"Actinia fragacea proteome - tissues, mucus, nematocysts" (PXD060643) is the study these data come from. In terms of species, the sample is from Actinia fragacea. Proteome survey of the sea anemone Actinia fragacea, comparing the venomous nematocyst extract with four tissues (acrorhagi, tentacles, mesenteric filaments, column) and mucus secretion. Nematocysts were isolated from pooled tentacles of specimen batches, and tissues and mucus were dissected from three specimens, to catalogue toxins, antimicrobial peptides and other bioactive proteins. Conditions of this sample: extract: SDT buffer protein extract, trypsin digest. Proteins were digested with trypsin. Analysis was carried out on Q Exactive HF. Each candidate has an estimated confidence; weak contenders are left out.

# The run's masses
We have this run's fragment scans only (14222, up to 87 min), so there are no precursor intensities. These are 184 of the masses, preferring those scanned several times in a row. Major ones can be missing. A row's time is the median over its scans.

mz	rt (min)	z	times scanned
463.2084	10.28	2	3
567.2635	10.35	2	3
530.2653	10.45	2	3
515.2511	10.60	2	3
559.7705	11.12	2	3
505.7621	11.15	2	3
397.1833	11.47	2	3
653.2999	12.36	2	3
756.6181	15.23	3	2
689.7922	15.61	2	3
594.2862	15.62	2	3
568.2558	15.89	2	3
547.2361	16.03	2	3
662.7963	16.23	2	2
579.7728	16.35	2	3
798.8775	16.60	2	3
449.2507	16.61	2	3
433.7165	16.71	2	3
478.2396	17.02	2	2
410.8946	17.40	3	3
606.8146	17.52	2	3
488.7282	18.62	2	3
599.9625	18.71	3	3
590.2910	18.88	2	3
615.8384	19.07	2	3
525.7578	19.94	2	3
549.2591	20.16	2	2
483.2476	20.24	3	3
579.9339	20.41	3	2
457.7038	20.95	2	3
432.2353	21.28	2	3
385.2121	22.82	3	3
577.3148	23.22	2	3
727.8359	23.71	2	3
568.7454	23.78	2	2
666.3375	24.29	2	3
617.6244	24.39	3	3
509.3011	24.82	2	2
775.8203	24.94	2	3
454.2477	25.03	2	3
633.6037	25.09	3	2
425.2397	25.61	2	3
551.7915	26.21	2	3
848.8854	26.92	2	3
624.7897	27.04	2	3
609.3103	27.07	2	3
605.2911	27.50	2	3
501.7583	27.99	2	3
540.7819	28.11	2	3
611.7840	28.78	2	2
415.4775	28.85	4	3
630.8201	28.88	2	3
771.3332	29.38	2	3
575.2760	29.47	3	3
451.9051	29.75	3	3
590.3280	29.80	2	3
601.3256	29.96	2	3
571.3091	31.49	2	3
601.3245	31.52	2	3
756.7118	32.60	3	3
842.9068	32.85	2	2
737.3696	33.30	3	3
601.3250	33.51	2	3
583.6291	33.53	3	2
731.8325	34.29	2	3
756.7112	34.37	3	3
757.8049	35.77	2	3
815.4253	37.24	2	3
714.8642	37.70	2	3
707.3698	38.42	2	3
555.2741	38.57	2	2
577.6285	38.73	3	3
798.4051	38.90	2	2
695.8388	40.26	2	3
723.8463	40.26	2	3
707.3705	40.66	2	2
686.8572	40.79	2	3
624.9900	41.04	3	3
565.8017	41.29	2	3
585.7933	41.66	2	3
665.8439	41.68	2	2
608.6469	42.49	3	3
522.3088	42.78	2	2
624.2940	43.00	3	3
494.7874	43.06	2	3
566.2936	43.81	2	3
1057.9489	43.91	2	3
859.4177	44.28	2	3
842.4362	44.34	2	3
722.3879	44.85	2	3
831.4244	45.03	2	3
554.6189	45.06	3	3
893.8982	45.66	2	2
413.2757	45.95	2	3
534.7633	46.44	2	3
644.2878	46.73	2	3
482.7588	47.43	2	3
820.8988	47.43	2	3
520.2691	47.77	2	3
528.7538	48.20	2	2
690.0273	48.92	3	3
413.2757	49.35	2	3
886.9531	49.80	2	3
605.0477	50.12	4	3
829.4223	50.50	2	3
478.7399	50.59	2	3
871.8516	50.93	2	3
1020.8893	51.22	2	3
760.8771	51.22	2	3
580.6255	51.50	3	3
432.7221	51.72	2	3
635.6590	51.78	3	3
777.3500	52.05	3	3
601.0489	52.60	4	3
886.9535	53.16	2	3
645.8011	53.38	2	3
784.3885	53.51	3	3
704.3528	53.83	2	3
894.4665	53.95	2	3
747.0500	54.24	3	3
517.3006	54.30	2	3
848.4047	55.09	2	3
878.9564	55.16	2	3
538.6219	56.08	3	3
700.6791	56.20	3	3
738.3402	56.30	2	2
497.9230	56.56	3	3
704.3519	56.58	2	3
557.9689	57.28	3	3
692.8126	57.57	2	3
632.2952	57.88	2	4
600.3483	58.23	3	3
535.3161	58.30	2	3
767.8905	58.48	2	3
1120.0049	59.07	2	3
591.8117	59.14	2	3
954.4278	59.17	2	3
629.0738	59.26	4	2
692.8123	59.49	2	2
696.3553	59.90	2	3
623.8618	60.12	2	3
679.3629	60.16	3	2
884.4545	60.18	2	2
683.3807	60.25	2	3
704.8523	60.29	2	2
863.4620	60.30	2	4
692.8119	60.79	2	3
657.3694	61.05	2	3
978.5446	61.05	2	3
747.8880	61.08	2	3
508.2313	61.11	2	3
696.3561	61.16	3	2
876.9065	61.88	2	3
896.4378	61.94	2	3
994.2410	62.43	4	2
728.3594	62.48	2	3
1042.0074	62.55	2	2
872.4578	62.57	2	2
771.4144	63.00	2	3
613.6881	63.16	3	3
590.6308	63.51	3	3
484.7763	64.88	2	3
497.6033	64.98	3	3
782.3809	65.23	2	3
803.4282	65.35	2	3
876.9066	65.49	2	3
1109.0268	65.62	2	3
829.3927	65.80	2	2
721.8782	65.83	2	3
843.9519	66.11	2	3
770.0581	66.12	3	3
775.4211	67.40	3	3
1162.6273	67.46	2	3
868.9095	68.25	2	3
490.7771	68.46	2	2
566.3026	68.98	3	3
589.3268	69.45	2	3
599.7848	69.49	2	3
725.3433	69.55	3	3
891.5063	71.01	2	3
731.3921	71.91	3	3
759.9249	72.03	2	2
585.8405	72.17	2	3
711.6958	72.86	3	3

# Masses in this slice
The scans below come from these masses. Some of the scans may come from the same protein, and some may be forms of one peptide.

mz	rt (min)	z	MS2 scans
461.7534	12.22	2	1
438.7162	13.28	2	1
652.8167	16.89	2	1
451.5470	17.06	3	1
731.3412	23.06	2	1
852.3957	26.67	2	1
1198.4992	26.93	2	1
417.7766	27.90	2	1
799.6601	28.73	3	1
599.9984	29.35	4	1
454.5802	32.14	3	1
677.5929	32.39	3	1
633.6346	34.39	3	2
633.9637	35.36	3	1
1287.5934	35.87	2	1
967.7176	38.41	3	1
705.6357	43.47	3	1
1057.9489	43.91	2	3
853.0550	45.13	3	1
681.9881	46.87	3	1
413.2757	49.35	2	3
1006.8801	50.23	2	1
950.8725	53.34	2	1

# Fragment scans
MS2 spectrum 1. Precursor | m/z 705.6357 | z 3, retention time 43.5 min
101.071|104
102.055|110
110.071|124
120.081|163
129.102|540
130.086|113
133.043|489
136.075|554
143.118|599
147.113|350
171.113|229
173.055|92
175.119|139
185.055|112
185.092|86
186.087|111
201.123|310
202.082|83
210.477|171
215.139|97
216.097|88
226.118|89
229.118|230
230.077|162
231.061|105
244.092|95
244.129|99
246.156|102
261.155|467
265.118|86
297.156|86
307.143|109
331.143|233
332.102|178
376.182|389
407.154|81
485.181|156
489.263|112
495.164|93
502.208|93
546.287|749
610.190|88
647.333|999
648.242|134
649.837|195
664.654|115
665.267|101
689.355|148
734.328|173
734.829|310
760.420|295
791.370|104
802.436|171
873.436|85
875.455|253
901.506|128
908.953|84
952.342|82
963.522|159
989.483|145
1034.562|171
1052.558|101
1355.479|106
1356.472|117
Best match: GLC(+57.02)GNYDGDSSNDLTGLDNK (0.99)
Protein: Mucin-5AC-like (LOC116293413, A0A6P8HLS4, Actinia tenebrosa)
Labelled peaks: y_1-H2O at 129.102, y_1-NH3 at 130.086, immonium C(cam) at 133.043, immonium Y at 136.075, a_2 at 143.118, y_1 at 147.113, b_2 at 171.113, int. DG at 173.055, int. DL-CO at 201.123, int. SN at 202.082, int. LT at 215.139, int. DL at 229.118, int. ND at 230.077, y_2-NH3 at 244.129, y_2 at 261.155, b_3 at 331.143, int. C(+57.02)GN at 332.102, y_3 at 376.182, b_5-NH3 at 485.181, y_4 at 489.263, int. C(+57.02)GNY at 495.164, b_5 at 502.208, y_5 at 546.287, y_6 at 647.333, b_6-NH3 at 648.242, b_6 at 665.267, y_7 at 760.420, y_8 at 875.455, b_9 at 952.342, y_9 at 989.483, b_13 at 1355.479, b_13 isotope at 1356.472

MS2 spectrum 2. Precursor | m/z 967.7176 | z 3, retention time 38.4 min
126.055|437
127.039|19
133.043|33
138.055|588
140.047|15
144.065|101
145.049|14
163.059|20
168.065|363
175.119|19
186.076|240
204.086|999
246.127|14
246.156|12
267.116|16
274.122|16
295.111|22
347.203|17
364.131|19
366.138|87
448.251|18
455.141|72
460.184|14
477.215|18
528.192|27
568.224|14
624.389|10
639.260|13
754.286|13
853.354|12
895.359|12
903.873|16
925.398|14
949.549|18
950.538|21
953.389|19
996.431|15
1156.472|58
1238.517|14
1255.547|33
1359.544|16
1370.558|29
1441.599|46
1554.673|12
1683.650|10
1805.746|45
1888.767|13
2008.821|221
Best match: YMC(+57.02)IADVC(+57.02)AC(+57.02)N(+1095.40)TTAR (0.90)
Protein: Mucin-5AC-like (LOC116293413, A0A6P8HLS4, Actinia tenebrosa)
Labelled peaks: immonium C(cam) at 133.043, HexNAc fragment oxonium at 138.055, HexNAc fragment oxonium at 144.065, HexNAc-2H2O oxonium at 168.065, y_1 at 175.119, HexNAc-H2O oxonium at 186.076, HexNAc oxonium at 204.086, int. C(+57.02)I-CO at 246.127, y_2 at 246.156, a_2 at 267.116, int. C(+57.02)I at 274.122, b_2 at 295.111, y_3 at 347.203, HexHexNAc oxonium at 366.138, y_4 at 448.251, b_3 at 455.141, int. C(+57.02)IAD at 460.184, Hex2HexNAc oxonium at 528.192, b_4 at 568.224, b_5 at 639.260, b_6 at 754.286, b_7 at 853.354, y_8 at 953.389, y_11 at 1238.517, Y0 at 1805.746, Y1 at 2008.821

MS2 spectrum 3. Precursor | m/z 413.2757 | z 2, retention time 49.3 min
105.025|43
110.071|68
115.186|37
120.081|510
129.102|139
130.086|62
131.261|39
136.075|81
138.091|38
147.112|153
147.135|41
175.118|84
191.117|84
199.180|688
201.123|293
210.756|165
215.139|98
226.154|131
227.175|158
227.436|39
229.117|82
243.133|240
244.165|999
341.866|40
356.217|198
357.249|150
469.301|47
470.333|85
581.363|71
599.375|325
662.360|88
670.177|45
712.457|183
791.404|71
Best match: IIELLPK (0.98)
Protein: Mucin-5AC-like (LOC116293413, A0A6P8HLS4, Actinia tenebrosa)
Labelled peaks: y_1-H2O at 129.102, y_1-NH3 at 130.086, y_1 at 147.112, a_2 at 199.180, int. IE-CO at 215.139, y_2-H2O at 226.154, b_2 at 227.175, int. IE at 243.133, y_2 at 244.165, b_3 at 356.217, y_3 at 357.249, b_4 at 469.301, y_4 at 470.333, y_5-H2O at 581.363, y_5 at 599.375, y_6 at 712.457

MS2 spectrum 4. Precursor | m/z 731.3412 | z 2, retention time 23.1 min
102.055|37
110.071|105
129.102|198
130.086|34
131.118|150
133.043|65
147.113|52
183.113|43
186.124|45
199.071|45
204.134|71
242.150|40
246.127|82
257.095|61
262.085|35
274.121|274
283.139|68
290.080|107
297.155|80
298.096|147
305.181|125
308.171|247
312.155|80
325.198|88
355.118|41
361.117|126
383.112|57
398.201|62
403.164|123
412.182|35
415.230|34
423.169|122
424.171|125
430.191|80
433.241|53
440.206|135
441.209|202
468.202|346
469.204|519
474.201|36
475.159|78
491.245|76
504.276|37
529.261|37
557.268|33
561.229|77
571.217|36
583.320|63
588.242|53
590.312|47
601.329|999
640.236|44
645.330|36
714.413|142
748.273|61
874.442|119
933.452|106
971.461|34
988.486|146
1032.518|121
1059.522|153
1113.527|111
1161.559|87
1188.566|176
Best match: IC(+57.02)EANC(+57.02)IPAQTGK (0.90)
Protein: Mucin-5AC-like (LOC116293413, A0A6P8HLS4, Actinia tenebrosa)
Labelled peaks: immonium E at 102.055, y_1-H2O at 129.102, y_1-NH3 at 130.086, immonium C(cam) at 133.043, y_1 at 147.113, y_2-H2O at 186.124, y_2 at 204.134, a_2 at 246.127, int. C(+57.02)E-CO at 262.085, b_2 at 274.121, int. C(+57.02)E at 290.080, int. PAQ at 297.155, y_3 at 305.181, int. C(+57.02)EA at 361.117, int. PAQT at 398.201, b_3 at 403.164, y_4-H2O at 415.230, y_4 at 433.241, b_4 at 474.201, int. C(+57.02)EAN at 475.159, y_5 at 504.276, b_5-NH3 at 571.217, y_6-H2O at 583.320, b_5 at 588.242, y_6 at 601.329, y_7 at 714.413, b_6 at 748.273, y_8 at 874.442, y_9-NH3 at 971.461, y_9 at 988.486, y_10 at 1059.522, y_11 at 1188.566

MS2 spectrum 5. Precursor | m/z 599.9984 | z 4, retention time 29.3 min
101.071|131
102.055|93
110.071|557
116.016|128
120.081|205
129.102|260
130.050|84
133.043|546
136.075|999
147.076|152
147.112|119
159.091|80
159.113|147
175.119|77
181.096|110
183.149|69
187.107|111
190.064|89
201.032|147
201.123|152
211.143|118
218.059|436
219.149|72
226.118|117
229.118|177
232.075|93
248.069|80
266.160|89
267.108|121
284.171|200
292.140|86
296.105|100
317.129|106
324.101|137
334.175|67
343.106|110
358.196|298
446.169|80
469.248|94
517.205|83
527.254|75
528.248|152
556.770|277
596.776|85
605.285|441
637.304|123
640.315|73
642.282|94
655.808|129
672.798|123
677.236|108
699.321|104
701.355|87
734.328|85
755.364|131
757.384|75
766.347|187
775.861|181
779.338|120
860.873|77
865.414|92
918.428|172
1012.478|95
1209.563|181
Best match: GC(+57.02)VEAC(+57.02)YC(+57.02)STPGHYLN(+0.98)NEHK (0.95)
Protein: Mucin-5AC-like (LOC116293413, A0A6P8HLS4, Actinia tenebrosa)
Labelled peaks: immonium E at 102.055, immonium H at 110.071, y_1-H2O at 129.102, immonium C(cam) at 133.043, immonium Y at 136.075, y_1 at 147.112, a_2 at 190.064, int. VE-CO at 201.123, b_2 at 218.059, int. VE at 229.118, int. AC(+57.02) at 232.075, int. C(+57.02)S at 248.069, y_2-H2O at 266.160, int. EH at 267.108, y_2 at 284.171, int. PGH at 292.140, int. C(+57.02)Y-CO at 296.105, b_3 at 317.129, int. C(+57.02)Y at 324.101, b_4 at 446.169, b_5 at 517.205, y_4 at 527.254, y_8++ at 528.248, y_10-NH3++ at 596.776, y_10++ at 605.285, y_5 at 642.282, y_11++ at 655.808, b_6 at 677.236, y_12++ at 699.321, y_6 at 755.364, y_13++ at 779.338, y_14++ at 860.873, y_7 at 918.428, y_10 at 1209.563

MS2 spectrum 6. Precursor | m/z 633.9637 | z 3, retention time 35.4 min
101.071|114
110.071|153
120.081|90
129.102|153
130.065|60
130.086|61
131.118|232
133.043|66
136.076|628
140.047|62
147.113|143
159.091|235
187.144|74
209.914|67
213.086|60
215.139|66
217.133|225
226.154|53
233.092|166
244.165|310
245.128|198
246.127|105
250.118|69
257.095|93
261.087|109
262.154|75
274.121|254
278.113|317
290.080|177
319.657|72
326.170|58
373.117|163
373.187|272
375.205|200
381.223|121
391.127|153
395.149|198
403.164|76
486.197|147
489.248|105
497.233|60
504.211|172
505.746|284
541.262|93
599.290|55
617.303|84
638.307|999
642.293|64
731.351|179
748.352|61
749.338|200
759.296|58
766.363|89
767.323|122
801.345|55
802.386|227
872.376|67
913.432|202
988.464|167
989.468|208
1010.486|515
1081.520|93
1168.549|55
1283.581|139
Best match: IC(+57.02)ETIN(+0.98)SAPFQPC(+57.02)HPK (0.99)
Protein: Mucin-5AC-like (LOC116293413, A0A6P8HLS4, Actinia tenebrosa)
Labelled peaks: immonium Q at 101.071, immonium H at 110.071, immonium F at 120.081, y_1-H2O at 129.102, y_1-NH3 at 130.086, immonium C(cam) at 133.043, y_1 at 147.113, int. TI-CO at 187.144, int. TI at 215.139, int. PF-CO at 217.133, y_2-H2O at 226.154, y_2 at 244.165, int. PF at 245.128, a_2 at 246.127, b_2 at 274.121, int. C(+57.02)E at 290.080, y_5++ at 319.657, int. C(+57.02)ET-H2O at 373.117, int. PFQ at 373.187, y_3 at 381.223, int. C(+57.02)ET at 391.127, int. PC(+57.02)H at 395.149, b_3 at 403.164, b_4-H2O at 486.197, y_8-NH3++ at 497.233, b_4 at 504.211, y_8++ at 505.746, b_5-H2O at 599.290, y_5 at 638.307, y_11++ at 642.293, y_6-NH3 at 749.338, y_6 at 766.363, int. PFQPC(+57.02)H at 767.323, b_7-H2O at 801.345, b_8-H2O at 872.376, y_7 at 913.432, y_8 at 1010.486, y_9 at 1081.520, y_10 at 1168.549, y_11 at 1283.581

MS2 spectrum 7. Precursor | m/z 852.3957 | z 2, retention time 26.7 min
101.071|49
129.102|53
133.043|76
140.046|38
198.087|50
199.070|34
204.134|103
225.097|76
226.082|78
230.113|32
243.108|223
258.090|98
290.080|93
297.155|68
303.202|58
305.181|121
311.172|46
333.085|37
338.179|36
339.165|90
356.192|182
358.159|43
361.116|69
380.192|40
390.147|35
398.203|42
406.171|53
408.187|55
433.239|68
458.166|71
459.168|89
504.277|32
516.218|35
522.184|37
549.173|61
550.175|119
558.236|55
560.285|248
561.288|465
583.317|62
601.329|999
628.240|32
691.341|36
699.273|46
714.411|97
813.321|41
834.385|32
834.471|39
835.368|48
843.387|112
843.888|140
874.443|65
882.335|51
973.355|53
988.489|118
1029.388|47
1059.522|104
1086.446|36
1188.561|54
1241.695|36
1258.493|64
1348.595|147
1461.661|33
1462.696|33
Relative to scan 4, this peptide measures about 242.11 Da heavier. The peaks in common include scan 4's y_4, y_5, y_6, y_7, y_8, y_9, y_10 and y_11. Moved by the same mass: that scan's b_2 to 516.218 (b_4 here).
Best match: QNIC(+57.02)EANC(+57.02)IPAQTGK (0.99)
Protein: Mucin-5AC-like (LOC116293413, A0A6P8HLS4, Actinia tenebrosa)
Labelled peaks: a_1 at 101.071, y_1-H2O at 129.102, immonium C(cam) at 133.043, y_2 at 204.134, b_2-H2O at 225.097, b_2-NH3 at 226.082, int. QT at 230.113, b_2 at 243.108, int. C(+57.02)E at 290.080, int. PAQ at 297.155, y_3 at 305.181, b_3-H2O at 338.179, b_3-NH3 at 339.165, b_3 at 356.192, int. C(+57.02)EA at 361.116, int. PAQT at 398.203, y_4 at 433.239, y_5 at 504.277, b_4 at 516.218, y_6-H2O at 583.317, y_6 at 601.329, b_5-NH3 at 628.240, b_6-NH3 at 699.273, y_7 at 714.411, b_7-NH3 at 813.321, parent-H2O++ at 843.387, parent-NH3++ at 843.888, y_8 at 874.443, b_8-NH3 at 973.355, y_9 at 988.489, y_10 at 1059.522, y_11 at 1188.561, y_12 at 1348.595

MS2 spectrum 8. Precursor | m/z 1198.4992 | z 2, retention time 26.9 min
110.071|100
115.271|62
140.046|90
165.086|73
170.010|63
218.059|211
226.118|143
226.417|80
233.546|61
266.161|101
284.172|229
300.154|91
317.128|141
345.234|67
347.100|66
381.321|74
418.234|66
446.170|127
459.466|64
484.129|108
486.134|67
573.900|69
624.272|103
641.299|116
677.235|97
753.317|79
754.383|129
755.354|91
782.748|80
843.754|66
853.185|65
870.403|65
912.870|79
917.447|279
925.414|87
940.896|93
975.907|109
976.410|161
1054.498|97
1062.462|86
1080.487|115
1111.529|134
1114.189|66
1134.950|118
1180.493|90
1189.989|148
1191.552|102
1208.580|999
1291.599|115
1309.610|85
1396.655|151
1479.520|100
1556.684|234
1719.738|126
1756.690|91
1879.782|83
Against scan 5, the neutral mass is about 0.98 Da lighter. The peaks in common include that scan's b_2, b_3, b_4, b_6 and y_2. Moved by the same mass: scan 5's y_5 to 641.299, y_6 to 754.383, y_7 to 917.447, y_10 to 1208.580.
Best match: GC(+57.02)VEAC(+57.02)YC(+57.02)STPGHYLNNEHK (0.99)
Protein: Mucin-5AC-like (LOC116293413, A0A6P8HLS4, Actinia tenebrosa)
Labelled peaks: immonium H at 110.071, b_2 at 218.059, y_2-H2O at 266.161, y_2 at 284.172, int. VEA at 300.154, b_3 at 317.128, b_4 at 446.170, int. C(+57.02)YC(+57.02) at 484.129, y_5-NH3 at 624.272, y_5 at 641.299, b_6 at 677.235, y_6 at 754.383, y_7 at 917.447, y_16++ at 975.907, y_16++ isotope at 976.410, y_8 at 1054.498, y_9 at 1111.529, parent-NH3++ at 1189.989, y_10-NH3 at 1191.552, y_10 at 1208.580, y_11-H2O at 1291.599, y_11 at 1309.610, y_12 at 1396.655, y_13 at 1556.684, y_14 at 1719.738, y_15 at 1879.782

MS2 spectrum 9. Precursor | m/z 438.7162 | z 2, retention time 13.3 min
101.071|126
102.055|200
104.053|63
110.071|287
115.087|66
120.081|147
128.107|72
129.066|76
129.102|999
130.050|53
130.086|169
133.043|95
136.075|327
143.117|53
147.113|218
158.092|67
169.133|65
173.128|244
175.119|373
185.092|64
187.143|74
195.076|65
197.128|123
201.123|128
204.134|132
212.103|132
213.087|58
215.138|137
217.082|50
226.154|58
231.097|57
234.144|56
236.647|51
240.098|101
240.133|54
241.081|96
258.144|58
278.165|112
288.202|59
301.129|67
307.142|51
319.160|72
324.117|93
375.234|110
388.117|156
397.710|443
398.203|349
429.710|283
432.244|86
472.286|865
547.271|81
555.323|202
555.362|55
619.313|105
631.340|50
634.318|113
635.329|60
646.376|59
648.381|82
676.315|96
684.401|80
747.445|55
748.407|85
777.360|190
Best match: QEM(+15.99)PSIR (0.99)
Protein: Mucin-5AC-like (LOC116293413, A0A6P8HLS4, Actinia tenebrosa)
Labelled peaks: a_1 at 101.071, immonium E at 102.055, immonium M at 104.053, y_1-NH3 at 158.092, y_1 at 175.119, y_4++ at 236.647, b_2-H2O at 240.098, b_2-NH3 at 241.081, y_2 at 288.202, y_3 at 375.234, b_3-NH3 at 388.117, parent-H2O++ at 429.710, y_4 at 472.286, y_5-CH4SO at 555.323

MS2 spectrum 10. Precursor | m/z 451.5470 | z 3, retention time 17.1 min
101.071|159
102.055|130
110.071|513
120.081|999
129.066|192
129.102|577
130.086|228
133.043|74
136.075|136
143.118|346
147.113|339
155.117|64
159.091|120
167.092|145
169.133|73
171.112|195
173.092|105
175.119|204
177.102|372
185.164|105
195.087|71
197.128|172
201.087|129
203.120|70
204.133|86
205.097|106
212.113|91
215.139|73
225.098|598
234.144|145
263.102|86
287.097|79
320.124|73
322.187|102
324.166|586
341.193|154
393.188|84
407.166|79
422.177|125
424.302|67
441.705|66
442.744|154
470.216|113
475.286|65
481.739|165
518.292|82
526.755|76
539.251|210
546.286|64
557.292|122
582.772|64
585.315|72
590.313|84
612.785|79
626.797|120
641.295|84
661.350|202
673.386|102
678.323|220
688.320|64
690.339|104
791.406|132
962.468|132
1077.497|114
Best match: AGFDGNLC(+57.02)ENKK (0.99)
Protein: Mucin-5AC-like (LOC116293413, A0A6P8HLS4, Actinia tenebrosa)
Labelled peaks: a_2 at 101.071, immonium E at 102.055, immonium F at 120.081, b_2 at 129.066, y_1-H2O at 129.102, y_1-NH3 at 130.086, immonium C(cam) at 133.043, y_1 at 147.113, int. DGN at 287.097, int. GFD at 320.124, y_8++ at 481.739, y_4 at 518.292, y_9++ at 539.251, y_10++ at 612.785, y_11++ at 641.295, y_5 at 678.323, y_6 at 791.406, y_8 at 962.468, y_9 at 1077.497

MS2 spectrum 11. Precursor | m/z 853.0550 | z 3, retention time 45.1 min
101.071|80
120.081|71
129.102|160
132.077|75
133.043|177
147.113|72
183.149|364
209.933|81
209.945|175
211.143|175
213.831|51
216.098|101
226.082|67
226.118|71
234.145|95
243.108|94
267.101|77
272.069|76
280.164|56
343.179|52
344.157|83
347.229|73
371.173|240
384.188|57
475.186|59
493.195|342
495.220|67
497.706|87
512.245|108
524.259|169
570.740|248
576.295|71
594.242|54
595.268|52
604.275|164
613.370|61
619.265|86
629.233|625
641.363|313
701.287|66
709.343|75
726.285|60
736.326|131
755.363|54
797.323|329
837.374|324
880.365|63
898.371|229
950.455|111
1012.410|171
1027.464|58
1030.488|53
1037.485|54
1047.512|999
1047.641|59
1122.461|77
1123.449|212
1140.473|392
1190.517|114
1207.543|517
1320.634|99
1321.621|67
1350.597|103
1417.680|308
Best match: (-17.03)-QC(+57.02)NKDPATNQPIC(+57.02)PLTC(+57.02)NDLSK (0.99)
Protein: Mucin-5AC-like (LOC116293413, A0A6P8HLS4, Actinia tenebrosa)
Labelled peaks: immonium Q at 101.071, y_1-H2O at 129.102, immonium C(cam) at 133.043, y_1 at 147.113, int. PI-CO at 183.149, int. PI at 211.143, int. TN at 216.098, int. QP at 226.118, y_2 at 234.145, int. NQ at 243.108, b_2 at 272.069, int. TNQ at 344.157, y_3 at 347.229, int. PIC(+57.02) at 371.173, int. PATN at 384.188, b_9-H2O++ at 497.706, int. PATNQ at 512.245, y_9++ at 524.259, b_10++ at 570.740, y_5 at 576.295, y_10-H2O++ at 595.268, y_10++ at 604.275, b_11++ at 619.265, b_5 at 629.233, int. PLTC(+57.02)ND at 701.287, y_12++ at 709.343, b_6 at 726.285, y_6 at 736.326, b_7 at 797.323, y_7 at 837.374, b_8-H2O at 880.365, b_8 at 898.371, y_8 at 950.455, b_9 at 1012.410, y_9-NH3 at 1030.488, y_9 at 1047.512, b_10-H2O at 1122.461, b_10-NH3 at 1123.449, b_10 at 1140.473, y_10-NH3 at 1190.517, y_10 at 1207.543, y_11 at 1320.634, b_12 at 1350.597, y_12 at 1417.680

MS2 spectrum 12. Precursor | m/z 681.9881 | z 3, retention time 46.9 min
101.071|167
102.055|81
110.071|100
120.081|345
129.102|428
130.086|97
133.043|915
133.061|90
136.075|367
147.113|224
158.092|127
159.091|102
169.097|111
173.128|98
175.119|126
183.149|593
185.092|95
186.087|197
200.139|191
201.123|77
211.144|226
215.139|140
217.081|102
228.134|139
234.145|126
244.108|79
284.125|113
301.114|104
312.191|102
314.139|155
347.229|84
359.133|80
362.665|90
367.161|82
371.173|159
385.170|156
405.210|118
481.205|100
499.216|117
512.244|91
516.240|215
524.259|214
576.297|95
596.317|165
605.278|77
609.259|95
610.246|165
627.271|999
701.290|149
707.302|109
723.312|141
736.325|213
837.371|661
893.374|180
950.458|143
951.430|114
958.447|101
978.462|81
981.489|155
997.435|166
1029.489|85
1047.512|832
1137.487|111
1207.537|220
Compared with scan 11, this peptide measures about 513.20 Da lighter. The peaks in common include scan 11's y_3, y_5, y_6, y_7, y_8, y_9, y_9++ and y_10. Shifted by that mass: that scan's b_7 to 284.125 (b_3 here), b_8 to 385.170 (b_4 here), b_9 to 499.216 (b_5 here), b_10 to 627.271 (b_6 here).
Best match: DPATNQPIC(+57.02)PLTC(+57.02)NDLSK (0.98)
Protein: Mucin-5AC-like (LOC116293413, A0A6P8HLS4, Actinia tenebrosa)
Labelled peaks: immonium Q at 101.071, y_1-H2O at 129.102, y_1-NH3 at 130.086, immonium C(cam) at 133.043, y_1 at 147.113, int. PA at 169.097, int. LS-CO at 173.128, int. PI-CO at 183.149, a_2 at 185.092, int. LS at 201.123, int. PI at 211.144, int. LT at 215.139, y_2 at 234.145, b_3 at 284.125, int. PLT at 312.191, y_3 at 347.229, b_4-H2O at 367.161, int. PIC(+57.02) at 371.173, b_4 at 385.170, b_5-H2O at 481.205, b_5 at 499.216, int. PATNQ at 512.244, y_9++ at 524.259, y_5 at 576.297, b_6-H2O at 609.259, b_6-NH3 at 610.246, b_6 at 627.271, int. PLTC(+57.02)ND at 701.290, b_7-NH3 at 707.302, y_6 at 736.325, y_7 at 837.371, y_8 at 950.458, b_9 at 997.435, y_9-H2O at 1029.489, y_9 at 1047.512, y_10 at 1207.537

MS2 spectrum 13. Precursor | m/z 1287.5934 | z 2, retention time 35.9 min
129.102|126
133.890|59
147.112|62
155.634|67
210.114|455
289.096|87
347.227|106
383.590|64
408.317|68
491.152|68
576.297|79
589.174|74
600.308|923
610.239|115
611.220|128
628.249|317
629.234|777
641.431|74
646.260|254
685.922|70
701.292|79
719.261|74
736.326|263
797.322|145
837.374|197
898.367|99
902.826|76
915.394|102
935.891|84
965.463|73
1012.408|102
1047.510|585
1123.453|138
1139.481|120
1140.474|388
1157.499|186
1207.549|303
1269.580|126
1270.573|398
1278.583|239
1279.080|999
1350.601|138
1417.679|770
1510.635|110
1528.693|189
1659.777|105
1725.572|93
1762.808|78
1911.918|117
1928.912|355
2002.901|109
Against scan 11, the neutral mass is about 17.03 Da heavier. Recurring here: scan 11's y_1, y_3, y_5, y_6, y_7, y_9, y_10 and y_12. Shifted by that mass: that scan's b_2 to 289.096, b_5 to 646.260, b_8 to 915.394, b_10 to 1157.499.
Best match: QC(+57.02)NKDPATNQPIC(+57.02)PLTC(+57.02)NDLSK (0.99)
Protein: Mucin-5AC-like (LOC116293413, A0A6P8HLS4, Actinia tenebrosa)
Labelled peaks: y_1-H2O at 129.102, y_1 at 147.112, b_2 at 289.096, y_3 at 347.227, int. TC(+57.02)ND at 491.152, y_5 at 576.297, b_5-H2O at 628.249, b_5-NH3 at 629.234, b_5 at 646.260, int. PLTC(+57.02)ND at 701.292, y_6 at 736.326, b_7-NH3 at 797.322, y_7 at 837.374, b_8-NH3 at 898.367, b_8 at 915.394, b_9-NH3 at 1012.408, y_9 at 1047.510, b_10-H2O at 1139.481, b_10-NH3 at 1140.474, b_10 at 1157.499, y_10 at 1207.549, parent-H2O++ at 1278.583, parent-NH3++ at 1279.080, b_12-NH3 at 1350.601, y_12 at 1417.679, b_13-NH3 at 1510.635, y_14 at 1659.777, y_17 at 1928.912

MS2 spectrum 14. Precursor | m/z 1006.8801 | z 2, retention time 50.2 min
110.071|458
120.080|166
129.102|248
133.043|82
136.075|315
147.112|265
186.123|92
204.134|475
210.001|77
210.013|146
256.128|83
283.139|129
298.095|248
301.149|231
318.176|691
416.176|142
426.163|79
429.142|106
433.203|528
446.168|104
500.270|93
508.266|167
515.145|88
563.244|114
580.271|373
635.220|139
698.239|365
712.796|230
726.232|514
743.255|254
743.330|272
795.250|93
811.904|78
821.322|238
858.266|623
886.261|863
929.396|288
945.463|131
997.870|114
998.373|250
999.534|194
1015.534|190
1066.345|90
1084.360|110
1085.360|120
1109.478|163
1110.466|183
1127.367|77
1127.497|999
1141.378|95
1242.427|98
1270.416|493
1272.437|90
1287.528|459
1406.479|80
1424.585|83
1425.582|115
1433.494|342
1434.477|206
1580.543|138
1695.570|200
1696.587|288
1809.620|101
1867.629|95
Best match: C(+39.99)LDGC(+57.02)HC(+57.02)PTGEYFDNGK (0.70)
Protein: Mucin-5AC-like (LOC116293413, A0A6P8HLS4, Actinia tenebrosa), if the peptide is right
Labelled peaks: immonium H at 110.071, immonium F at 120.080, y_1-H2O at 129.102, immonium C(cam) at 133.043, immonium Y at 136.075, y_1 at 147.112, y_2-H2O at 186.123, y_2 at 204.134, int. PTG at 256.128, int. C(+57.02)H at 298.095, y_3-NH3 at 301.149, y_3 at 318.176, y_4-NH3 at 416.176, int. YFD at 426.163, b_4 at 429.142, y_4 at 433.203, int. LDGC(+57.02) at 446.168, int. GC(+57.02)HC(+57.02) at 515.145, y_5-NH3 at 563.244, y_5 at 580.271, a_6 at 698.239, y_12++ at 712.796, b_6 at 726.232, y_6 at 743.330, y_14++ at 821.322, a_7 at 858.266, b_7 at 886.261, y_8 at 929.396, parent-H2O++ at 997.870, parent-NH3++ at 998.373, b_9-H2O at 1066.345, b_9 at 1084.360, b_9 isotope at 1085.360, y_10-H2O at 1109.478, y_10-NH3 at 1110.466, y_10 at 1127.497, b_10 at 1141.378, a_11 at 1242.427, b_11 at 1270.416, y_11 at 1287.528, y_12 at 1424.585, y_12 isotope at 1425.582, b_12 at 1433.494, b_13 at 1580.543, b_14 at 1695.570, b_14 isotope at 1696.587, b_15 at 1809.620

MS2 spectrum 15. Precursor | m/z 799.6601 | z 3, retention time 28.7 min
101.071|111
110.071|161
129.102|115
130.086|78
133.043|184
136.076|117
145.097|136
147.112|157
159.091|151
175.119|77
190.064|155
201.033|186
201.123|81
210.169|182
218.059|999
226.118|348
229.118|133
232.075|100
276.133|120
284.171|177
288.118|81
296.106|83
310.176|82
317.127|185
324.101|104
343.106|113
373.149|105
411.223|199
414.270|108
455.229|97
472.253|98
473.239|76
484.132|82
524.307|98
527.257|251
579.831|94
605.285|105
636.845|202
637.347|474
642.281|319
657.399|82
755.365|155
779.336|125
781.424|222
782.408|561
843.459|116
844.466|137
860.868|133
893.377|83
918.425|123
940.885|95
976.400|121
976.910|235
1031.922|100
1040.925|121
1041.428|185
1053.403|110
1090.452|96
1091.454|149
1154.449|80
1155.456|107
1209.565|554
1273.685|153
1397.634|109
Same neutral mass as scan 5, in a different charge state. Shared peaks include that scan's y_4, y_5, y_6, y_7, y_10, y_10++, y_13++ and y_14++.
Best match: GC(+57.02)VEAC(+57.02)YC(+57.02)STPGHYLN(+0.98)NEHK (0.95)
Protein: Mucin-5AC-like (LOC116293413, A0A6P8HLS4, Actinia tenebrosa)
Labelled peaks: immonium H at 110.071, y_1-H2O at 129.102, y_1-NH3 at 130.086, immonium C(cam) at 133.043, immonium Y at 136.076, y_1 at 147.112, a_2 at 190.064, int. VE-CO at 201.123, b_2 at 218.059, int. VE at 229.118, int. AC(+57.02) at 232.075, y_2 at 284.171, int. C(+57.02)Y-CO at 296.106, b_3 at 317.127, int. C(+57.02)Y at 324.101, int. C(+57.02)YC(+57.02) at 484.132, y_4 at 527.257, y_10++ at 605.285, y_5 at 642.281, y_6 at 755.365, y_13++ at 779.336, y_14++ at 860.868, y_7 at 918.425, y_15++ at 940.885, y_16++ at 976.400, y_16++ isotope at 976.910, y_17-H2O++ at 1031.922, y_17++ at 1040.925, y_17++ isotope at 1041.428, y_18++ at 1090.452, y_10 at 1209.565, y_12 at 1397.634

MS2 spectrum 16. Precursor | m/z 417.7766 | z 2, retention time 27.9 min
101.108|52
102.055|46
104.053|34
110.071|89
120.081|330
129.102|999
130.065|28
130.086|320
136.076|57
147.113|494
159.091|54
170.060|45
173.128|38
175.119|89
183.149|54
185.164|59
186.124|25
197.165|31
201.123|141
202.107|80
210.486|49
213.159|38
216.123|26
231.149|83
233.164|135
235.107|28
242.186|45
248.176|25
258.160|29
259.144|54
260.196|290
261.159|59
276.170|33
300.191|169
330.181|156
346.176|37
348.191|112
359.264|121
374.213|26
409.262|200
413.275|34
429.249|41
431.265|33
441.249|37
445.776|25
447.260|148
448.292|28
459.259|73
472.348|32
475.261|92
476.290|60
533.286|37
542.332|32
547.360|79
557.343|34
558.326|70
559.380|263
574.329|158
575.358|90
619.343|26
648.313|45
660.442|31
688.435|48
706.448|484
Best match: KFSIVLK (0.99)
Protein: Mucin-5AC-like (LOC116293413, A0A6P8HLS4, Actinia tenebrosa)
Labelled peaks: a_1 at 101.108, immonium F at 120.081, y_1-H2O at 129.102, y_1-NH3 at 130.086, y_1 at 147.113, int. SI-CO at 173.128, int. IV-CO at 185.164, int. SI at 201.123, int. IV at 213.159, int. FS at 235.107, y_2-H2O at 242.186, a_2 at 248.176, b_2-H2O at 258.160, b_2-NH3 at 259.144, y_2 at 260.196, b_2 at 276.170, int. SIV at 300.191, int. FSI-H2O at 330.181, b_3-NH3 at 346.176, int. FSI at 348.191, y_3 at 359.264, parent-NH3++ at 409.262, int. SIVL at 413.275, int. FSIV at 447.260, a_4 at 448.292, b_4-NH3 at 459.259, y_4 at 472.348, b_4 at 476.290, a_5 at 547.360, b_5-H2O at 557.343, b_5-NH3 at 558.326, y_5 at 559.380, b_5 at 575.358, a_6 at 660.442, b_6 at 688.435, y_6 at 706.448

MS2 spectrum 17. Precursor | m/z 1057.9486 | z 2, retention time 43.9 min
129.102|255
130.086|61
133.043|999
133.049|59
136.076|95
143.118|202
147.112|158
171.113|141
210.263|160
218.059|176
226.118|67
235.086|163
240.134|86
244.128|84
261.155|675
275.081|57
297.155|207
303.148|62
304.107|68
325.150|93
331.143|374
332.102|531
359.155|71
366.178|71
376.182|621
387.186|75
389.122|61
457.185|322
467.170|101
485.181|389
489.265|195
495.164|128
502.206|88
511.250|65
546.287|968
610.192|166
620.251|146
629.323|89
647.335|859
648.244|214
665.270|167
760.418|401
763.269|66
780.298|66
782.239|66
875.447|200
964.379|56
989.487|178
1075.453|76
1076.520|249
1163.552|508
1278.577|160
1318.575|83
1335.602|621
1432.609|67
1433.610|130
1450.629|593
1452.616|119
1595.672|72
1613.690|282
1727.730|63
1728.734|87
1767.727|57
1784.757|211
Same neutral mass as scan 1, at another charge and at about the same time. Shared peaks include that scan's y_2, y_3, y_4, y_5, y_6, y_7, y_8 and y_9.
Best match: GLC(+57.02)GNYDGDSSNDLTGLDNK (0.99)
Protein: Mucin-5AC-like (LOC116293413, A0A6P8HLS4, Actinia tenebrosa)
Labelled peaks: y_1-H2O at 129.102, y_1-NH3 at 130.086, immonium C(cam) at 133.043, immonium Y at 136.076, a_2 at 143.118, y_1 at 147.112, b_2 at 171.113, int. C(+57.02)G at 218.059, y_2-NH3 at 244.128, y_2 at 261.155, a_3 at 303.148, b_3 at 331.143, int. C(+57.02)GN at 332.102, y_3-NH3 at 359.155, y_3 at 376.182, int. DLTG at 387.186, b_5-NH3 at 485.181, y_4 at 489.265, int. C(+57.02)GNY at 495.164, b_5 at 502.206, y_5 at 546.287, y_6-H2O at 629.323, y_6 at 647.335, b_6-NH3 at 648.244, b_6 at 665.270, y_7 at 760.418, b_7-NH3 at 763.269, b_7 at 780.298, y_8 at 875.447, y_18-NH3++ at 964.379, y_9 at 989.487, y_10 at 1076.520, y_11 at 1163.552, y_12 at 1278.577, y_13-NH3 at 1318.575, y_13 at 1335.602, y_14-H2O at 1432.609, y_14-NH3 at 1433.610, y_14 at 1450.629, y_15-H2O at 1595.672, y_15 at 1613.690, y_16 at 1727.730, y_16 isotope at 1728.734, y_17-NH3 at 1767.727, y_17 at 1784.757

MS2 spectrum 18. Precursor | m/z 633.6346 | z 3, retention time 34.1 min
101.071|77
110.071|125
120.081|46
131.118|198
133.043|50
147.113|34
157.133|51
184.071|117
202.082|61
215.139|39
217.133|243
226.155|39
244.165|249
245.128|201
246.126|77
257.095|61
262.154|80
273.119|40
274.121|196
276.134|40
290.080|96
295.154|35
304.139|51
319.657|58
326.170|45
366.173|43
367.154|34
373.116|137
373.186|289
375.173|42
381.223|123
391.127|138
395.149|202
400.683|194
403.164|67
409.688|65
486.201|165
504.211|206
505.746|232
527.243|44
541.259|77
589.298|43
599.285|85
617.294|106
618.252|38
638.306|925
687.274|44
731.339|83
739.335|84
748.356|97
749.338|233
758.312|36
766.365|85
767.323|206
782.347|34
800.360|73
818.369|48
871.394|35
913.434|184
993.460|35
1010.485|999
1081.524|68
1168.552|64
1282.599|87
Against scan 6, this peptide measures about 0.99 Da lighter. The peaks in common include scan 6's y_5, y_5++, y_6, y_7, y_8, y_8++, y_9 and y_10. Moved by the same mass: that scan's y_11 to 1282.599.
Best match: IC(+57.02)ETINSAPFQPC(+57.02)HPK (0.99)
Protein: Mucin-5AC-like (LOC116293413, A0A6P8HLS4, Actinia tenebrosa)
Labelled peaks: immonium Q at 101.071, immonium H at 110.071, immonium F at 120.081, immonium C(cam) at 133.043, y_1 at 147.113, int. NS-H2O at 184.071, int. NS at 202.082, int. TI at 215.139, int. PF-CO at 217.133, y_2-H2O at 226.155, y_2 at 244.165, int. PF at 245.128, a_2 at 246.126, int. NSA at 273.119, b_2 at 274.121, int. FQ at 276.134, int. C(+57.02)E at 290.080, y_5++ at 319.657, int. C(+57.02)ET-H2O at 373.116, int. PFQ at 373.186, a_3 at 375.173, y_3 at 381.223, int. C(+57.02)ET at 391.127, int. PC(+57.02)H at 395.149, b_3 at 403.164, b_4-H2O at 486.201, b_4 at 504.211, y_8++ at 505.746, y_4 at 541.259, a_5 at 589.298, b_5-H2O at 599.285, b_5 at 617.294, y_5 at 638.306, b_6 at 731.339, y_6-NH3 at 749.338, y_6 at 766.365, int. PFQPC(+57.02)H at 767.323, b_7-H2O at 800.360, b_7 at 818.369, b_8-H2O at 871.394, y_7 at 913.434, y_8-NH3 at 993.460, y_8 at 1010.485, y_9 at 1081.524, y_10 at 1168.552, y_11 at 1282.599

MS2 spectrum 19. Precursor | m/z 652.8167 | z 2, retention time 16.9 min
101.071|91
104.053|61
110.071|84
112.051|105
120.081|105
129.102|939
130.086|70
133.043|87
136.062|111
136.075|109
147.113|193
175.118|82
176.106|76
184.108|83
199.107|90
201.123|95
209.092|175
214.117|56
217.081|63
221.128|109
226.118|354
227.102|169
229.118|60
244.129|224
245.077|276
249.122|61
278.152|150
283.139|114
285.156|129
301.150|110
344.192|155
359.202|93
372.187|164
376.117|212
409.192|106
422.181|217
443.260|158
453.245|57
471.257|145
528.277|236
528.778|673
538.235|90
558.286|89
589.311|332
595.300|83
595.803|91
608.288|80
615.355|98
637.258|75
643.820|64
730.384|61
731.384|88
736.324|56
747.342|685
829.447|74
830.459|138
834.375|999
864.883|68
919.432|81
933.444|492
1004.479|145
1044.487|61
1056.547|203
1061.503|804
Best match: DKGAVSPIDC(+57.02)SR (0.99)
Protein: Mucin-5AC-like (LOC116293413, A0A6P8HLS4, Actinia tenebrosa)
Labelled peaks: immonium C(cam) at 133.043, y_1 at 175.118, int. ID-CO at 201.123, b_2-H2O at 226.118, b_2-NH3 at 227.102, int. ID at 229.118, b_2 at 244.129, b_3-H2O at 283.139, b_3 at 301.150, a_4 at 344.192, b_4 at 372.187, y_3 at 422.181, a_5 at 443.260, b_5-H2O at 453.245, b_5 at 471.257, b_6 at 558.286, y_11++ at 595.300, y_11++ isotope at 595.803, y_6 at 747.342, y_7 at 834.375, y_8 at 933.444, y_9 at 1004.479, y_10 at 1061.503

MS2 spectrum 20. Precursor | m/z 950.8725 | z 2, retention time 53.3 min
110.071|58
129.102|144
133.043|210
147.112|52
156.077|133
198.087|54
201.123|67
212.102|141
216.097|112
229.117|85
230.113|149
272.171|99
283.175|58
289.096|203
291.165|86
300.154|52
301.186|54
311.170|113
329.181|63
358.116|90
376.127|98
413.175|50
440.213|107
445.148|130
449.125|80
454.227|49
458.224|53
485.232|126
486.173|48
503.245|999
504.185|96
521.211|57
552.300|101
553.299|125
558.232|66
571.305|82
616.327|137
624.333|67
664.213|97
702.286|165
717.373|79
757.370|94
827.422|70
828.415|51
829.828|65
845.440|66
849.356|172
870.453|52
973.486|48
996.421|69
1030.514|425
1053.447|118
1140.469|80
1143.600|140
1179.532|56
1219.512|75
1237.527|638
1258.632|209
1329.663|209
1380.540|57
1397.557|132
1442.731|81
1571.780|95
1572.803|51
Best match: NTC(+57.02)QC(+57.02)PSGFFGSLC(+57.02)EH (0.99)
Protein: Mucin-5AC-like (LOC116293413, A0A6P8HLS4, Actinia tenebrosa)
Labelled peaks: immonium H at 110.071, immonium C(cam) at 133.043, y_1 at 156.077, b_2-H2O at 198.087, b_2 at 216.097, b_3-H2O at 358.116, b_3 at 376.127, y_3 at 445.148, int. C(+57.02)QC(+57.02) at 449.125, b_4-H2O at 486.173, b_4 at 504.185, y_4 at 558.232, b_5 at 664.213, y_6 at 702.286, y_7 at 849.356, y_8 at 996.421, y_9 at 1053.447, y_10 at 1140.469, y_11-H2O at 1219.512, y_11 at 1237.527, y_12 at 1397.557

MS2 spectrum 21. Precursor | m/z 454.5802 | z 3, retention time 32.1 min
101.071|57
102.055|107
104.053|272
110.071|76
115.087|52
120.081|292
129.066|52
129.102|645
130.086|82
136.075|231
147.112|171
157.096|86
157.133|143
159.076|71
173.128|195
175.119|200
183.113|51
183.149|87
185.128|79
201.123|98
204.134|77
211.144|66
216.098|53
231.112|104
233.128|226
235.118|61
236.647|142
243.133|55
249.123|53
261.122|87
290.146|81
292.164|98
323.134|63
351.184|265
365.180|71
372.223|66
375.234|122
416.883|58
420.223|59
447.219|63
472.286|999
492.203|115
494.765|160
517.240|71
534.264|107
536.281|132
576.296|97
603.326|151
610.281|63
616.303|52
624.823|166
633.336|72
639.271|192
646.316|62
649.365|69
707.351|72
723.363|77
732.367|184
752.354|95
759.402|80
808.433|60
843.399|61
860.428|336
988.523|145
Against scan 9, this peptide measures about 485.30 Da heavier. The peaks in common include scan 9's y_1, y_3, y_4 and y_4++.
Best match: LPYKQEMPSIR (0.99)
Protein: Mucin-5AC-like (LOC116293413, A0A6P8HLS4, Actinia tenebrosa)
Labelled peaks: immonium Q at 101.071, immonium E at 102.055, immonium M at 104.053, immonium Y at 136.075, int. SI-CO at 173.128, y_1 at 175.119, int. SI-H2O at 183.113, a_2 at 183.149, int. SI at 201.123, b_2 at 211.144, int. PY-CO at 233.128, y_4++ at 236.647, int. PY at 261.122, int. YK at 292.164, y_3 at 375.234, y_10+++ at 416.883, int. YKQ at 420.223, y_4 at 472.286, y_8++ at 494.765, int. KQEM at 517.240, y_9++ at 576.296, y_5 at 603.326, y_10-NH3++ at 616.303, y_10++ at 624.823, int. PYKQE at 646.316, y_6 at 732.367, b_6 at 759.402, y_7-NH3 at 843.399, y_7 at 860.428, y_8 at 988.523

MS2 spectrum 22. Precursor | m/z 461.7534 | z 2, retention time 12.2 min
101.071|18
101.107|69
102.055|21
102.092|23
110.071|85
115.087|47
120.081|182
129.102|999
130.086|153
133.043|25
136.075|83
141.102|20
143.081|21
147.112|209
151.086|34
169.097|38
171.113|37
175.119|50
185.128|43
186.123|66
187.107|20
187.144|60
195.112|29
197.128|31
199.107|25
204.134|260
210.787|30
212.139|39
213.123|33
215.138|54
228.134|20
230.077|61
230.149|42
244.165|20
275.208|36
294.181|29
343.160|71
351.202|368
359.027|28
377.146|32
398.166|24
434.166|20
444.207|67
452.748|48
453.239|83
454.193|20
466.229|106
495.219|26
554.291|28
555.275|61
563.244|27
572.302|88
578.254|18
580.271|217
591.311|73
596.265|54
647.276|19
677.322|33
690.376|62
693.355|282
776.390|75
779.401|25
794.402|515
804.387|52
Best match: KTINDFGK (0.99)
Protein: Mucin-5AC-like (LOC116293413, A0A6P8HLS4, Actinia tenebrosa)
Labelled peaks: a_1 at 101.107, immonium F at 120.081, y_1-H2O at 129.102, y_1-NH3 at 130.086, y_1 at 147.112, y_2-H2O at 186.123, y_2-NH3 at 187.107, int. TI-CO at 187.144, int. TI-H2O at 197.128, y_2 at 204.134, b_2-H2O at 212.139, b_2-NH3 at 213.123, int. TI at 215.138, int. IN at 228.134, int. ND at 230.077, b_2 at 230.149, int. IND at 343.160, y_3 at 351.202, int. NDF at 377.146, int. NDFG at 434.166, int. TIND at 444.207, parent-H2O++ at 452.748, parent-NH3++ at 453.239, y_4 at 466.229, b_5-H2O at 554.291, b_5-NH3 at 555.275, y_5-NH3 at 563.244, b_5 at 572.302, y_5 at 580.271, y_6 at 693.355, b_7 at 776.390, y_7 at 794.402

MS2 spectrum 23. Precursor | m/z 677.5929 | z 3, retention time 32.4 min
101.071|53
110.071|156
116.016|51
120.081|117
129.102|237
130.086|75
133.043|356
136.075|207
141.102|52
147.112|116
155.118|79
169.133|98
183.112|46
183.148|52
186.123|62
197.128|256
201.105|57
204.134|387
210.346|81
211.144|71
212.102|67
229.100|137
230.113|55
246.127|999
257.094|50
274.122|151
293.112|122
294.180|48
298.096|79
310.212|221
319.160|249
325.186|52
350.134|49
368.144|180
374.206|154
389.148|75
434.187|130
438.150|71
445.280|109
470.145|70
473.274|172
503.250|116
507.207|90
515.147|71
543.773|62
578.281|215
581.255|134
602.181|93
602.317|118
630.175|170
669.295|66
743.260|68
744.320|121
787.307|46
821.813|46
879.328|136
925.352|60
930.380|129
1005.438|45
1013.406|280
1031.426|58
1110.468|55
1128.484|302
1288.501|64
Best match: C(+57.02)LDGC(+57.02)HC(+57.02)PTGEYFDN(+0.98)GK (0.99)
Protein: Mucin-5AC-like (LOC116293413, A0A6P8HLS4, Actinia tenebrosa)
Labelled peaks: immonium H at 110.071, immonium F at 120.081, y_1-H2O at 129.102, y_1-NH3 at 130.086, a_1 at 133.043, immonium Y at 136.075, y_1 at 147.112, y_2-H2O at 186.123, y_2 at 204.134, a_2 at 246.127, b_2 at 274.122, int. EY at 293.112, int. C(+57.02)H at 298.096, y_3 at 319.160, int. GEY at 350.134, b_3 at 389.148, y_4 at 434.187, int. DGC(+57.02)H at 470.145, int. GC(+57.02)HC(+57.02) at 515.147, y_5 at 581.255, b_6 at 743.260, y_6 at 744.320, y_14++ at 821.813, y_15++ at 879.328, y_8 at 930.380, y_9 at 1031.426, y_10-H2O at 1110.468, y_10 at 1128.484, y_11 at 1288.501

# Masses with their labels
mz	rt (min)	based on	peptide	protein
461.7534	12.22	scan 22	KTINDFGK	Mucin-5AC-like (A0A6P8HLS4)
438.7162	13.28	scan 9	QEM(+15.99)PSIR	Mucin-5AC-like (A0A6P8HLS4)
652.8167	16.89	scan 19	DKGAVSPIDC(+57.02)SR	Mucin-5AC-like (A0A6P8HLS4)
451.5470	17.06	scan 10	AGFDGNLC(+57.02)ENKK	Mucin-5AC-like (A0A6P8HLS4)
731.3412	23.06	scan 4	IC(+57.02)EANC(+57.02)IPAQTGK	Mucin-5AC-like (A0A6P8HLS4)
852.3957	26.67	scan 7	QNIC(+57.02)EANC(+57.02)IPAQTGK	Mucin-5AC-like (A0A6P8HLS4)
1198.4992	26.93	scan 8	GC(+57.02)VEAC(+57.02)YC(+57.02)STPGHYLNNEHK	Mucin-5AC-like (A0A6P8HLS4)
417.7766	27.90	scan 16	KFSIVLK	Mucin-5AC-like (A0A6P8HLS4)
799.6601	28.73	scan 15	GC(+57.02)VEAC(+57.02)YC(+57.02)STPGHYLN(+0.98)NEHK	Mucin-5AC-like (A0A6P8HLS4)
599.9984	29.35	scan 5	GC(+57.02)VEAC(+57.02)YC(+57.02)STPGHYLN(+0.98)NEHK	Mucin-5AC-like (A0A6P8HLS4)
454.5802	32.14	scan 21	LPYKQEMPSIR	Mucin-5AC-like (A0A6P8HLS4)
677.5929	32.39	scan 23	C(+57.02)LDGC(+57.02)HC(+57.02)PTGEYFDN(+0.98)GK	Mucin-5AC-like (A0A6P8HLS4)
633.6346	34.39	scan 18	IC(+57.02)ETINSAPFQPC(+57.02)HPK	Mucin-5AC-like (A0A6P8HLS4)
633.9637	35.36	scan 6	IC(+57.02)ETIN(+0.98)SAPFQPC(+57.02)HPK	Mucin-5AC-like (A0A6P8HLS4)
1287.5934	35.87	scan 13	QC(+57.02)NKDPATNQPIC(+57.02)PLTC(+57.02)NDLSK	Mucin-5AC-like (A0A6P8HLS4)
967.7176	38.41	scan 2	YMC(+57.02)IADVC(+57.02)AC(+57.02)N(+1095.40)TTAR	Mucin-5AC-like (A0A6P8HLS4)
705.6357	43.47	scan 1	GLC(+57.02)GNYDGDSSNDLTGLDNK	Mucin-5AC-like (A0A6P8HLS4)
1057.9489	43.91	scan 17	GLC(+57.02)GNYDGDSSNDLTGLDNK	Mucin-5AC-like (A0A6P8HLS4)
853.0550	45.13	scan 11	(-17.03)-QC(+57.02)NKDPATNQPIC(+57.02)PLTC(+57.02)NDLSK	Mucin-5AC-like (A0A6P8HLS4)
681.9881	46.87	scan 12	DPATNQPIC(+57.02)PLTC(+57.02)NDLSK	Mucin-5AC-like (A0A6P8HLS4)
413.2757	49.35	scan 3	IIELLPK	Mucin-5AC-like (A0A6P8HLS4)
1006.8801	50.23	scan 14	C(+39.99)LDGC(+57.02)HC(+57.02)PTGEYFDNGK (uncertain)	Mucin-5AC-like (A0A6P8HLS4), if the peptide is right
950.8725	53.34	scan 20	NTC(+57.02)QC(+57.02)PSGFFGSLC(+57.02)EH	Mucin-5AC-like (A0A6P8HLS4)

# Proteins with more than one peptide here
- Scans 1, 2, 3, 4, 5, 6, 7, 8, 9, 10, 11, 12, 13, 15, 16, 17, 18, 19, 20, 21, 22 and 23: 17 peptides of Mucin-5AC-like (LOC116293413, A0A6P8HLS4, Actinia tenebrosa). These scans cover residues 243-254, 302-317, 449-463, 608-614, 630-640, 685-704, 709-716, 752-767, 775-789, 855-871, 957-963, 1206-1227, 1236-1255 and 1359-1370 of its 1848 residues. Scan 14 may belong here too.